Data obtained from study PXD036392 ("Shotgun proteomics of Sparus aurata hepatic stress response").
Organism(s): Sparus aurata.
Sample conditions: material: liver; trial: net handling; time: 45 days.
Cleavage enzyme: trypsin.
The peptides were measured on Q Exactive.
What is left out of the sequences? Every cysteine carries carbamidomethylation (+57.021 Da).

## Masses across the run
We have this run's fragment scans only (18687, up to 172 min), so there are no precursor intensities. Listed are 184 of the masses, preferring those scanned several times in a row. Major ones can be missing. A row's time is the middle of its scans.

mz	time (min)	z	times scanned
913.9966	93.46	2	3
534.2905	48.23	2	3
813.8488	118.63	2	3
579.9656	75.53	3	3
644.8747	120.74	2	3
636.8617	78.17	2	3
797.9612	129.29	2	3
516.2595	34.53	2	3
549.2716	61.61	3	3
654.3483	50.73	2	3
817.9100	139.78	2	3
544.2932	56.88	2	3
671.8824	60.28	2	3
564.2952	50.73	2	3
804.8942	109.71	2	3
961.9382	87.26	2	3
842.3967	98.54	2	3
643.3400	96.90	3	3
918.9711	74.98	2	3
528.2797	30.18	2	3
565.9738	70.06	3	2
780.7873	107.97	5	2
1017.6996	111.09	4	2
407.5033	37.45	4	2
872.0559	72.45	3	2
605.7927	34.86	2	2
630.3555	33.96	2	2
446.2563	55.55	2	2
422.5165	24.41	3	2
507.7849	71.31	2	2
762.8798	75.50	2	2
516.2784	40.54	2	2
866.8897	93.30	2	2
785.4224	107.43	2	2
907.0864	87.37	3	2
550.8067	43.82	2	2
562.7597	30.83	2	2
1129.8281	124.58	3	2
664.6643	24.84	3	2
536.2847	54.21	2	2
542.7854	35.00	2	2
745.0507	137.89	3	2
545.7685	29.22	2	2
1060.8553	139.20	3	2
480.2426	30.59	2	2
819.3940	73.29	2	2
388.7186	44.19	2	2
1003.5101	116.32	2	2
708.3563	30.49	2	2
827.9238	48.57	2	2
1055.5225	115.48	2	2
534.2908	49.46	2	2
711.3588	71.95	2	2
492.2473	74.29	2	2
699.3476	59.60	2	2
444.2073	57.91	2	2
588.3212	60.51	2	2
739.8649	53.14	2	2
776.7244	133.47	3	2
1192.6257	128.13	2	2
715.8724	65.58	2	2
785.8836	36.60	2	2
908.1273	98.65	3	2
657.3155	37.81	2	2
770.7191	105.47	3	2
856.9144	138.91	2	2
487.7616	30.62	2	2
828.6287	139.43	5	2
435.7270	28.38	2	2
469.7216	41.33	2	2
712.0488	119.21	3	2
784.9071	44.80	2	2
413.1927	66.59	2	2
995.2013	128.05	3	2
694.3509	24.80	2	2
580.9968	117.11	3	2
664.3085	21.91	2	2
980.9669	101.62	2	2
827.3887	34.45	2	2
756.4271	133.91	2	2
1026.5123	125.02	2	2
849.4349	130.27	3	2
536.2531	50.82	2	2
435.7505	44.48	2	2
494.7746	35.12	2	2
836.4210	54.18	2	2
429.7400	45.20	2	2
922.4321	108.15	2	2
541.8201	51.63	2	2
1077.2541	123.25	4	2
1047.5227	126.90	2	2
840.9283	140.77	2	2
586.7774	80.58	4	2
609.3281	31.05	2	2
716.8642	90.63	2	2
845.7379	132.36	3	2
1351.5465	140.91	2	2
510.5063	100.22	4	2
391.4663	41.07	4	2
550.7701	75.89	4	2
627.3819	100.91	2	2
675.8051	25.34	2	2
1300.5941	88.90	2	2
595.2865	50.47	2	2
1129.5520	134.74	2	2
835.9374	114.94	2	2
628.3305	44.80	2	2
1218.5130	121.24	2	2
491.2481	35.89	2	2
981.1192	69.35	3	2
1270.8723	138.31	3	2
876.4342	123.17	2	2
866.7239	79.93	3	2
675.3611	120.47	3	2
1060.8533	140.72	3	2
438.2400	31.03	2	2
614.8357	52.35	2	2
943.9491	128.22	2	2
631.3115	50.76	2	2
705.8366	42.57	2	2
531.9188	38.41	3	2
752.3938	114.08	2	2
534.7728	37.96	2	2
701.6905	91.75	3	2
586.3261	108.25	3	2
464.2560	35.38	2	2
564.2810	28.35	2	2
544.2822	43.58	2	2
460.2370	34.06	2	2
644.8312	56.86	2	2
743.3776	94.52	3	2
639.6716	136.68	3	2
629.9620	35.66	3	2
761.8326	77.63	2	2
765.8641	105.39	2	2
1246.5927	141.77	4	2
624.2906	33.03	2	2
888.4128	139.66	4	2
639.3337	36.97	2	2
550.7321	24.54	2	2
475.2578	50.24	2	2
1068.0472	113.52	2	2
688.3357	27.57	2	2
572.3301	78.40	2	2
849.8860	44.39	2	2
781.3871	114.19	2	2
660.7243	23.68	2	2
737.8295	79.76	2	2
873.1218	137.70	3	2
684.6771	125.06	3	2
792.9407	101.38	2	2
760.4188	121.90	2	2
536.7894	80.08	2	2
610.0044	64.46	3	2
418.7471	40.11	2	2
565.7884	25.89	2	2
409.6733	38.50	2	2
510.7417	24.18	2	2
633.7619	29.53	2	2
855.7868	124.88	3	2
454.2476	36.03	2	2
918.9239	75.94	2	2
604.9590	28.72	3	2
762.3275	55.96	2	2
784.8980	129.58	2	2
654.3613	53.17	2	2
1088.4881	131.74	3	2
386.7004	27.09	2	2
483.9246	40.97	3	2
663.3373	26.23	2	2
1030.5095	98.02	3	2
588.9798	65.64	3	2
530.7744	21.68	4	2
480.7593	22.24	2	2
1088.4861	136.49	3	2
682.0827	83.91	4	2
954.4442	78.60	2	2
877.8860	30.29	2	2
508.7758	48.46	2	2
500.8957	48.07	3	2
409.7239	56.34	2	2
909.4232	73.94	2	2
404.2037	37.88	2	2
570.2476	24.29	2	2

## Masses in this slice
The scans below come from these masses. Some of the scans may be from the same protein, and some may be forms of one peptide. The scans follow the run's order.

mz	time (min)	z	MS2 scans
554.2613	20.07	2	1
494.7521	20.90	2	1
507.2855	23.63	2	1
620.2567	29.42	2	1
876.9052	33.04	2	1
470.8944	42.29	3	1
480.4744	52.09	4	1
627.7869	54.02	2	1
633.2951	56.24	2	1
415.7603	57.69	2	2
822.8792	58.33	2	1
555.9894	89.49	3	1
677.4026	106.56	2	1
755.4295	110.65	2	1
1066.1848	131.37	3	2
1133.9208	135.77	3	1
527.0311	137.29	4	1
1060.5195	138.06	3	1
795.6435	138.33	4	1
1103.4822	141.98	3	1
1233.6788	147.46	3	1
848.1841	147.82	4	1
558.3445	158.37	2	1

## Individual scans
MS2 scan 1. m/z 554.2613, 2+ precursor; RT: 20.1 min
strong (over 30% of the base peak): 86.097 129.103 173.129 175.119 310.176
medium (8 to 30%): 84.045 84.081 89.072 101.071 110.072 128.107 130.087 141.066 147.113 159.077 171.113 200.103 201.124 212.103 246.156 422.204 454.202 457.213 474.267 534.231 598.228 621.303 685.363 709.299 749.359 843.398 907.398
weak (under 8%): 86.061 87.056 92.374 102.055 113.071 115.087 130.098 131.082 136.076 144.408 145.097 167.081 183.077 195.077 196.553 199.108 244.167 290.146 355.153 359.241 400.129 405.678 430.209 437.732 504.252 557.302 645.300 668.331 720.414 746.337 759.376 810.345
Best hit: SIPTHM[+15.9949]DYK (0.98)
Peak identities:
y1	147.113
y2	310.176
y5	709.299
y5++	355.153
y6	810.345
y6++	405.678
y7	907.398
y7++	454.202
b2	201.124
y1-H2O	129.103
y1-NH3	130.087
y5-CH4SO	645.300
y7-CH4SO	843.398
y7-CH4SO++	422.204
a2	173.129
int(HM[+15.9949]D)	400.129
int(PTHM[+15.9949]D)	598.228
imm. K-NH3	84.081
imm. L/I	86.097
imm. H	110.072
imm. Y	136.076

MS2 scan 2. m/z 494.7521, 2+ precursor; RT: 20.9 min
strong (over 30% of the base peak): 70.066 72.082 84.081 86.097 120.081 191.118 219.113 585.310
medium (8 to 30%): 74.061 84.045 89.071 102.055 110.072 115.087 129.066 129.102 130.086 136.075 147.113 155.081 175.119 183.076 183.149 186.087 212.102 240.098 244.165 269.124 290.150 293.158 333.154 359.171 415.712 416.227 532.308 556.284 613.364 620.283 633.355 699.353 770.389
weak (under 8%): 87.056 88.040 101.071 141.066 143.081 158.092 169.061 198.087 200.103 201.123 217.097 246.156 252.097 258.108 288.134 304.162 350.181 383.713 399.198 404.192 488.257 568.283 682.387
Best hit: FAANPNQAR (0.99)
Peak identities:
y1	175.119
y2	246.156
y4	488.257
y5	585.310
y5++	293.158
y6	699.353
y6++	350.181
y7	770.389
b2	219.113
b3	290.150
b4	404.192
y1-NH3	158.092
y5-NH3	568.283
a2	191.118
int(AA-CO)	115.087
int(AA)	143.081
int(AN)	186.087
int(QA)	200.103
int(NP)	212.102
imm. P	70.066
imm. Q-NH3	84.045
imm. N	87.056
imm. Q	101.071
imm. F	120.081

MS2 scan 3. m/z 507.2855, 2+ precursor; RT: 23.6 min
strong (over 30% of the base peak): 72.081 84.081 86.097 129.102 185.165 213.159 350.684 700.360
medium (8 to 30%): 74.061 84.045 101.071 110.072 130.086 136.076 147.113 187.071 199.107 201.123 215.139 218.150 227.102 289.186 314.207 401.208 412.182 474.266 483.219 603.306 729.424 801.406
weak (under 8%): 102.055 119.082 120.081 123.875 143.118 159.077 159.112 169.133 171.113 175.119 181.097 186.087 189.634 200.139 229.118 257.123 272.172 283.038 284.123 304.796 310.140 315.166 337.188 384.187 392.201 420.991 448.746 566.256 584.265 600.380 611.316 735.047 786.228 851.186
Best hit: VLTPEGQAKA (0.99)
Peak identities:
y2	218.150
y3	289.186
y5	474.266
y6	603.306
y7	700.360
y7++	350.684
y8	801.406
y8++	401.208
b2	213.159
b3	314.207
y2-H2O	200.139
y2-NH3	201.123
y8-H2O++	392.201
y9-H2O++	448.746
a2	185.165
int(EG-CO)	159.077
int(TP-CO)	171.113
int(TP-H2O)	181.097
int(GQ)	186.087
int(EG)	187.071
int(TP)	199.107
int(LT)	215.139
int(PE)	227.102
int(GQA)	257.123
int(PEG)	284.123
int(PEGQ)	412.182
int(PEGQA)	483.219
int(PEGQAK)	611.316
imm. V	72.081
imm. T	74.061
imm. E-H2O	84.045
imm. K-NH3	84.081
imm. L/I	86.097
imm. Q	101.071
imm. E	102.055

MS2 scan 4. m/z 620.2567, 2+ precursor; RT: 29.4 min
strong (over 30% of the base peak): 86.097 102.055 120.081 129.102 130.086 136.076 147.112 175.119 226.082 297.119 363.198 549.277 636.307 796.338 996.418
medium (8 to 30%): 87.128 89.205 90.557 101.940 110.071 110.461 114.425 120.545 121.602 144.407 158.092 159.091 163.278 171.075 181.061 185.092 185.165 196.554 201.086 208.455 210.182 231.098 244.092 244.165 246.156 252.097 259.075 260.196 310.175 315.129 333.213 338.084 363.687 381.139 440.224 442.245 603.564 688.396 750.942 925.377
Best hit: ENAECSWSTR (0.99)
Peak identities:
y1	175.119
y3	363.198
y4	549.277
y5	636.307
y6	796.338
y7	925.377
y8	996.418
b2	244.092
b3	315.129
y1-NH3	158.092
b2-H2O	226.082
b3-H2O	297.119
a1	102.055
imm. W	159.091

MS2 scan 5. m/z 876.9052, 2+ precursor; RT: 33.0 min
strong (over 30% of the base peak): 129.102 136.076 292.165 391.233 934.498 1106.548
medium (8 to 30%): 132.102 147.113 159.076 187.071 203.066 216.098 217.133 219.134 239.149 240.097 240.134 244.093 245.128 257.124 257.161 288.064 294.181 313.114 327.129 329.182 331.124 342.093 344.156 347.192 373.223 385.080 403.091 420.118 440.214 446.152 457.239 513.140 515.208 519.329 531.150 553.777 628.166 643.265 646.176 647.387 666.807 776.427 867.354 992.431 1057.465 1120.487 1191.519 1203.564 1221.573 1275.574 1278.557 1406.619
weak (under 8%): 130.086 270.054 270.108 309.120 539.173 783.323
Best hit: GEYKPSGSADQASQQSL (0.99)
Peak identities:
y1	132.102
y2	219.134
y3	347.192
y13	1275.574
b2	187.071
b10	992.431
b11	1120.487
b12	1191.519
b13	1278.557
b14	1406.619
y3-H2O	329.182
y4-H2O	457.239
a2	159.076
int(GSA)	216.098
int(GSAD)	331.124
int(SQQ)	344.156
int(PSGSAD)	515.208
imm. Y	136.076

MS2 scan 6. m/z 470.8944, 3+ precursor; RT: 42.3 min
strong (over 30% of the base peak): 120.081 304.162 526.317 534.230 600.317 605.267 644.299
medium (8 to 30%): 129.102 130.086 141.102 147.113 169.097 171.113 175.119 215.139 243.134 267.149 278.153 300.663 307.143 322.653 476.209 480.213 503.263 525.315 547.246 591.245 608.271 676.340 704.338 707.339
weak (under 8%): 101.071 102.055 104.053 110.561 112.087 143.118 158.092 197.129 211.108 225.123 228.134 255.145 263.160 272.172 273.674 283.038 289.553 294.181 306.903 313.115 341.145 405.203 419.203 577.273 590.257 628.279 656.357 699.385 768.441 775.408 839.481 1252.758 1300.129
Best hit: RFDDAVVQSDMK (0.99)
Peak identities:
y1	147.113
y2	278.153
y4	480.213
y5	608.271
y6	707.339
b3	419.203
b4	534.230
b5	605.267
b6	704.338
y1-H2O	129.102
y1-NH3	130.086
y5-H2O	590.257
y5-NH3	591.245
a5	577.273
a6	676.340
imm. Q	101.071
imm. M	104.053
imm. R-NH3	112.087
imm. F	120.081

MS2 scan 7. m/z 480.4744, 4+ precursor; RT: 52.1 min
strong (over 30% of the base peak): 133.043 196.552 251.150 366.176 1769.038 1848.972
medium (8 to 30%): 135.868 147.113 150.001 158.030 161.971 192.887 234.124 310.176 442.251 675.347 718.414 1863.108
Best hit: LHYQDCGEQLDHIYK (0.90)
Peak identities:
y1	147.113
y2	310.176
y5	675.347
b2	251.150
int(LDH)	366.176
imm. C(cam)	133.043

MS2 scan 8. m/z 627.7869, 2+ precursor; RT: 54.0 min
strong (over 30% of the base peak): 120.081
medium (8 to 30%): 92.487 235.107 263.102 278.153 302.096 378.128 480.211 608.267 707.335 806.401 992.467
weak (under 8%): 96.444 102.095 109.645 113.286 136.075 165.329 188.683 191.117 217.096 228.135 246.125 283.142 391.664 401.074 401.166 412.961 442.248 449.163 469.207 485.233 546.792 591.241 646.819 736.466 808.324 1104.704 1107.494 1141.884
Compared with scan 6, this peptide measures about 156.10 Da lighter. Shared peaks include scan 6's y2, y4, y5 and y6. Shifted by that mass: that scan's b3 to 263.102 (b2 here), b4 to 378.128 (b3 here), b5 to 449.163 (b4 here).
Best hit: FDDAVVQSDMK (0.99)
Peak identities:
y2	278.153
y4	480.211
y5	608.267
y6	707.335
y7	806.401
y9	992.467
y10	1107.494
b2	263.102
b3	378.128
b4	449.163
y5-NH3	591.241
a2	235.107
int(VQ)	228.135
int(DDA)	302.096
int(DDAV)	401.166
imm. F	120.081

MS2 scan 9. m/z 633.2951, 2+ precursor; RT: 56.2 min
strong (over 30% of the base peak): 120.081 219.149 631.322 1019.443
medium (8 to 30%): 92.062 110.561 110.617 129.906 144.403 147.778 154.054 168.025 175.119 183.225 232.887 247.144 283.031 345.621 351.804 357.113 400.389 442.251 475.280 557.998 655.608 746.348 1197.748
Best hit: FVGDTDPVMER (0.90)
Peak identities:
y1	175.119
y5	631.322
y6	746.348
y9	1019.443
b2	247.144
a2	219.149
imm. F	120.081

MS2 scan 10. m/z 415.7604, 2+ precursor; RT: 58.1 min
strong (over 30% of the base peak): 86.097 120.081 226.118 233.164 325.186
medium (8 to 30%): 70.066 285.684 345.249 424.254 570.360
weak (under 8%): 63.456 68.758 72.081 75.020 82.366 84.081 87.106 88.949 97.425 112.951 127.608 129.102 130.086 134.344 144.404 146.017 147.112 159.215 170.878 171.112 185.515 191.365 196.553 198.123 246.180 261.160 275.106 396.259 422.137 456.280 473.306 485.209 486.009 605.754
Best hit: LFPQVVK (0.80); or other (0.20)
Peak identities:
y1	147.112
y2	246.180
y3	345.249
y4	473.306
y5	570.360
y5++	285.684
b2	261.160
y1-H2O	129.102
y1-NH3	130.086
y4-NH3	456.280
a2	233.164
int(PQ-CO)	198.123
int(PQ)	226.118
int(PQV)	325.186
int(PQVV)	424.254
imm. P	70.066
imm. V	72.081
imm. K-NH3	84.081
imm. L/I	86.097
imm. F	120.081

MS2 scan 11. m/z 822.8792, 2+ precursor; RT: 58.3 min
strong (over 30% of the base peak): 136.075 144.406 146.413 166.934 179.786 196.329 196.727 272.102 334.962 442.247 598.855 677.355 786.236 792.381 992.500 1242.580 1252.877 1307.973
Best hit: YSCELTVDTNTVSR (0.60); or other (0.40)
Peak identities:
y6	677.355
y7	792.381
y9	992.500
imm. Y	136.075

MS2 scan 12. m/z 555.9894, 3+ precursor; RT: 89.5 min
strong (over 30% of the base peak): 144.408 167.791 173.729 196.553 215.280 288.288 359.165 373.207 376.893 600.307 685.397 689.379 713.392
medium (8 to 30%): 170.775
Best hit: RSDIQLLSPVLAPEK (0.90)
Peak identities:
y3	373.207
b3	359.165
b5	600.307
b6	713.392
a6	685.397

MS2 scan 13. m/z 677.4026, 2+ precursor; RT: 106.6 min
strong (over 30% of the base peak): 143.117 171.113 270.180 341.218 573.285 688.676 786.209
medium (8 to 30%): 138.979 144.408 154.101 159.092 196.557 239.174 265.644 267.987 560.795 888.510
Best hit: AVVALLTIPEAEK (0.90)
Peak identities:
y5	573.285
b2	171.113
b3	270.180
b4	341.218
a2	143.117

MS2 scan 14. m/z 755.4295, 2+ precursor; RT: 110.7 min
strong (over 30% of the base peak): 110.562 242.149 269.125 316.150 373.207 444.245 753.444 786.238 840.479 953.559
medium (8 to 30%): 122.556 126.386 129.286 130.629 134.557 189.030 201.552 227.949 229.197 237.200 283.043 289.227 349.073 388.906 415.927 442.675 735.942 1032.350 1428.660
Best hit: SDIQLLSPVLAPEK (0.90)
Peak identities:
y3	373.207
y4	444.245
y7	753.444
y8	840.479
y9	953.559
b3	316.150

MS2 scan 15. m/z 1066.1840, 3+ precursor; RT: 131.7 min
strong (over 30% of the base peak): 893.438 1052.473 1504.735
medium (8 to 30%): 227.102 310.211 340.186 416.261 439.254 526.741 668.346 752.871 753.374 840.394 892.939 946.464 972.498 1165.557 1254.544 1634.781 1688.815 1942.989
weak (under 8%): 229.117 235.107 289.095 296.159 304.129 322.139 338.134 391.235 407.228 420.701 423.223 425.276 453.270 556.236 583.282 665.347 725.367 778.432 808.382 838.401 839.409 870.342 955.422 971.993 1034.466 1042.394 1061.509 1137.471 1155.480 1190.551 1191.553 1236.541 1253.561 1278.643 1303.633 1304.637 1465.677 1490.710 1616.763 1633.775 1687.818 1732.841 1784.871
Best hit: YASICQM[+15.9949]N[+0.9840]GLVPIVEPEILPDGDHDLQR (0.95)
Peak identities:
y3	416.261
y5	668.346
y7	840.394
y7++	420.701
y8	955.422
y9	1052.473
y9++	526.741
y10	1165.557
y10++	583.282
y11	1278.643
y13	1504.735
y13++	752.871
y14	1633.775
y15	1732.841
y17	1942.989
y17++	971.993
b2	235.107
b3	322.139
b7	870.342
b9	1042.394
b10	1155.480
b11	1254.544
y9-H2O	1034.466
y14-NH3	1616.763
y14-H2O++	808.382
b3-H2O	304.129
b10-H2O	1137.471
b11-CH4SO	1190.551
b11-H2O	1236.541
int(EP)	227.102
int(VE)	229.117
int(CQ)	289.095
int(LVP)	310.211
int(PEI)	340.186
int(PIVE)	439.254
int(PEIL)	453.270
int(PIVEPE)	665.347
y13++ M+1	753.374
y17++ M+1	972.498
b11-CH4SO M+1	1191.553
y14 M+1	1634.781

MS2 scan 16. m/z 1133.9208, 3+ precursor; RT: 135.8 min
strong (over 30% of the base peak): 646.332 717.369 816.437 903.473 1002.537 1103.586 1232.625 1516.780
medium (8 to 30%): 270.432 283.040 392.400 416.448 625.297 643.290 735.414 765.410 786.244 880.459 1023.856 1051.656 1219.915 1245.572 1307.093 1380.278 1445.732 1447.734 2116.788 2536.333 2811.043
Best hit: LKPPFPADVGVFGCPTTVANVETVSVAPTICR (0.90)
Peak identities:
y5	646.332
y6	717.369
y7	816.437
y8	903.473
y9	1002.537
y10	1103.586
y11	1232.625
y13	1445.732
y14	1516.780
int(PPFPAD)	625.297

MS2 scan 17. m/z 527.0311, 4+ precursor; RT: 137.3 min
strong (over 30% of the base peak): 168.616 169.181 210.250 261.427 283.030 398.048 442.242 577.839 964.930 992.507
Best hit: KPQNVPDVNKKFSDFVDK (0.60); or other (0.40)
Peak identities:
b9	992.507

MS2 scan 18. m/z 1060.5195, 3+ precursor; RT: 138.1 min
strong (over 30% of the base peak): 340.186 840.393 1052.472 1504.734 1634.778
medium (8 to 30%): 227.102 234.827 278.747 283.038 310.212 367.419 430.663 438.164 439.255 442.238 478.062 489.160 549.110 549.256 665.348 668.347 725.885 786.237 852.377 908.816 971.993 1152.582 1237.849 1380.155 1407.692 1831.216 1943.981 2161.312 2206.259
Compared with scan 15, this peptide measures about 16.99 Da lighter. Shared peaks include scan 15's y5, y7, y9, y13 and y17++.
Best hit: YASICQMNGLVPIVEPEILPDGDHDLQR (0.60); or other (0.40)
Peak identities:
y5	668.347
y7	840.393
y9	1052.472
y12	1407.692
y13	1504.734
y17++	971.993
int(LVP)	310.212
int(PEI)	340.186
int(PIVE)	439.255
int(PIVEPE)	665.348

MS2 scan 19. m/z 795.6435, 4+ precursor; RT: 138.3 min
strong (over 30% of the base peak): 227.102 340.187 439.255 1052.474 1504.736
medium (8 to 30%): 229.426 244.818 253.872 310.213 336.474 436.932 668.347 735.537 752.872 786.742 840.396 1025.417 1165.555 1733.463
Compared with scan 15, the neutral mass is about 16.99 Da lighter. The peaks in common include that scan's y5, y7, y9, y10, y13 and y13++. Shifted by that mass: that scan's b9 to 1025.417.
Best hit: YASICQMNGLVPIVEPEILPDGDHDLQR (0.60); or other (0.40)
Peak identities:
y5	668.347
y7	840.396
y9	1052.474
y10	1165.555
y13	1504.736
y13++	752.872
b9	1025.417
int(EP)	227.102
int(LVP)	310.213
int(PEI)	340.187
int(PIVE)	439.255

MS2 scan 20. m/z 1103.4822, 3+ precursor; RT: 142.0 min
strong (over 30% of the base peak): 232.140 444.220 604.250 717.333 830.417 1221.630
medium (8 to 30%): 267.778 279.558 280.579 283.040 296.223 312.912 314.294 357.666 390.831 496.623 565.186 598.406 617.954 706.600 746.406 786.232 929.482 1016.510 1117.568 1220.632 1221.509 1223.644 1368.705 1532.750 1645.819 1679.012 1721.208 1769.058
Best hit: NYDGDVQSDSVAQGYGSLGM[+15.9949]MTSVLICPDGR (0.45); or NYDGDVQSDSVAQGYGSLGMM[+15.9949]TSVLICPDGR (0.40)
Positional isomers that this scan does not fully resolve.
Peak identities, taking the likeliest candidate:
y2	232.140
y4	444.220
y5	604.250
y6	717.333
y7	830.417
y8	929.482
y9	1016.510
y10	1117.568
b5	565.186

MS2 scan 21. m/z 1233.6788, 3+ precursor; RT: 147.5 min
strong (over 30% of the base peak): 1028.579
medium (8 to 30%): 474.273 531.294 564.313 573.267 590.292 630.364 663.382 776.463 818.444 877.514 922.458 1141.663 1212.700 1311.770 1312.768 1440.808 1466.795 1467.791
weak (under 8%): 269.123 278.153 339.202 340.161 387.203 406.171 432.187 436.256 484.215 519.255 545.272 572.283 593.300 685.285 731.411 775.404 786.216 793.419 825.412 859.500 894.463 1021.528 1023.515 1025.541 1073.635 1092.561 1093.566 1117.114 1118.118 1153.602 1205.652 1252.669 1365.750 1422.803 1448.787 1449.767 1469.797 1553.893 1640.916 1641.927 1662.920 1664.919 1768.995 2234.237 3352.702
Best hit: NSFGLAPAGPLQVLTPVGPNQSIEVALPLSTVGPVMK (0.99)
Peak identities:
y2	278.153
y4	474.273
y5	531.294
y6	630.364
y7	731.411
y8	818.444
y10	1028.579
y11	1141.663
y12	1212.700
y13	1311.770
y14	1440.808
y15	1553.893
y16	1640.916
y17	1768.995
y22++	1117.114
b4	406.171
b5	519.255
b6	590.292
b11	1025.541
b12	1153.602
b13	1252.669
b14	1365.750
b15	1466.795
b17	1662.920
y14-H2O	1422.803
b6-H2O	572.283
b6-NH3	573.267
b15-H2O	1448.787
b15-NH3	1449.767
int(GPN)	269.123
int(PLQ)	339.202
int(PNQ)	340.161
int(PAGPL)	436.256
int(PAGPLQ)	564.313
int(PVGPNQ)	593.300
y13 M+1	1312.768
b15 M+1	1467.791
y16 M+1	1641.927

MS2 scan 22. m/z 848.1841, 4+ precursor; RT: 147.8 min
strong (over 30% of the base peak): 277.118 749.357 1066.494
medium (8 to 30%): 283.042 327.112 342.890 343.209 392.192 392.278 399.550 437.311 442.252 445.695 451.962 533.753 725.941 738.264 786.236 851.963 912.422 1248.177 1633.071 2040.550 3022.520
Best hit: ILPLLTENQDGLAFEVICPSIPGYGFSDAPR (0.60); or other (0.40)
Peak identities:
y3	343.209
y7	749.357
y8	912.422
y10	1066.494
y10++	533.753
b4	437.311
int(FE)	277.118

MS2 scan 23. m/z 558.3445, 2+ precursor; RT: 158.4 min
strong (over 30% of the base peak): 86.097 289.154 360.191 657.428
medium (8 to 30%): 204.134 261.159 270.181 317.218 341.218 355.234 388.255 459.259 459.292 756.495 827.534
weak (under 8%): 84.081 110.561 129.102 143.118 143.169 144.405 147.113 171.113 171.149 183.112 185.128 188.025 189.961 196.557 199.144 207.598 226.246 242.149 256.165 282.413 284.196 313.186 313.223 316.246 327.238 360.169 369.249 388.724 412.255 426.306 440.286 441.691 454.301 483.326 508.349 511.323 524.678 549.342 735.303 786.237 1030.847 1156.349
Best hit: [+27.9949]-FLAVVVAALGK (0.90)
Peak identities:
y1	147.113
y2	204.134
y3	317.218
y4	388.255
y5	459.292
y7	657.428
y8	756.495
y9	827.534
b2	289.154
b3	360.191
b4	459.259
y1-H2O	129.102
a2	261.159
precursor-H2O++	549.342
int(AV-CO)	143.118
int(AV)	171.113
int(VV-CO)	171.149
int(LA)	185.128
int(VV)	199.144
int(VAA)	242.149
int(AAL)	256.165
int(AVV)	270.181
int(LAV)	284.196
int(AALG)	313.186
int(VVAA)	341.218
int(VAAL)	355.234
int(AVVV)	369.249
imm. K-NH3	84.081
imm. L/I	86.097

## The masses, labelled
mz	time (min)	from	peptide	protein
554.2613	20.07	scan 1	SIPTHM[+15.9949]DYK	SPCS1
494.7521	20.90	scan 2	FAANPNQAR	ELAVL1
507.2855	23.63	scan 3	VLTPEGQAKA	hpda
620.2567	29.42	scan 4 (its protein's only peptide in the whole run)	ENAECSWSTR	Molybdenum cofactor synthesis 2 (A0A671VMX2) (rests on one peptide)
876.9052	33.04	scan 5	GEYKPSGSADQASQQSL	aldob
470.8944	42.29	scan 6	RFDDAVVQSDMK	HSPA8
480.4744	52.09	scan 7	LHYQDCGEQLDHIYK	Zgc:162396 (A0A671VYS5)
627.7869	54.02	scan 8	FDDAVVQSDMK	HSPA8
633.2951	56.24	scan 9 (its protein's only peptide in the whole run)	FVGDTDPVMER	ASL (rests on one peptide)
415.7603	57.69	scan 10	LFPQVVK (uncertain)	aldob, if the peptide is right
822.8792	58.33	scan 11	YSCELTVDTNTVSR (uncertain)	a variant or close relative of B30.2/SPRY domain-containing protein (A0A671YUR1), if the peptide is right
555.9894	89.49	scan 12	RSDIQLLSPVLAPEK	FAHD2A
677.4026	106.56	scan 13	AVVALLTIPEAEK	CAND1
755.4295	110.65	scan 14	SDIQLLSPVLAPEK	FAHD2A
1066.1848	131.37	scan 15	YASICQM[+15.9949]N[+0.9840]GLVPIVEPEILPDGDHDLQR	aldob
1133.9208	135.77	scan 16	LKPPFPADVGVFGCPTTVANVETVSVAPTICR	NDUFV1
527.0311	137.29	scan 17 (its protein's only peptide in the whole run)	KPQNVPDVNKKFSDFVDK (uncertain)	PDE6C, if the peptide is right (rests on one peptide)
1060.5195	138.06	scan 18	YASICQMNGLVPIVEPEILPDGDHDLQR (uncertain)	aldob, if the peptide is right
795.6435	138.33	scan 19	YASICQMNGLVPIVEPEILPDGDHDLQR (uncertain)	aldob, if the peptide is right
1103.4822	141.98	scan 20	NYDGDVQSDSVAQGYGSLGM[+15.9949]MTSVLICPDGR (site uncertain)	IDH1
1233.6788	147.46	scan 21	NSFGLAPAGPLQVLTPVGPNQSIEVALPLSTVGPVMK	AP1B1
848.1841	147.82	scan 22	ILPLLTENQDGLAFEVICPSIPGYGFSDAPR (uncertain)	Epoxide hydrolase 1 (A0A671YVR0), if the peptide is right
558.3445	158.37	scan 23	[+27.9949]-FLAVVVAALGK	HBE1

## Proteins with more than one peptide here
- Scans 5 and 15: 2 peptides of Fructose-bisphosphate aldolase B (aldob, P53447). These scans cover residues 174-201 and 341-357 of its 364 residues. Scans 10, 18 and 19 may belong here too.
- Scans 6 and 8: 2 peptides of Heat shock protein 8 (HSPA8, A0A671U983). These scans cover residues 77-88 of its 665 residues.
- Scans 12 and 14: 2 peptides of Fumarylacetoacetate hydrolase domain containing 2A (FAHD2A, A0A671U587). These scans cover residues 119-133 of its 340 residues.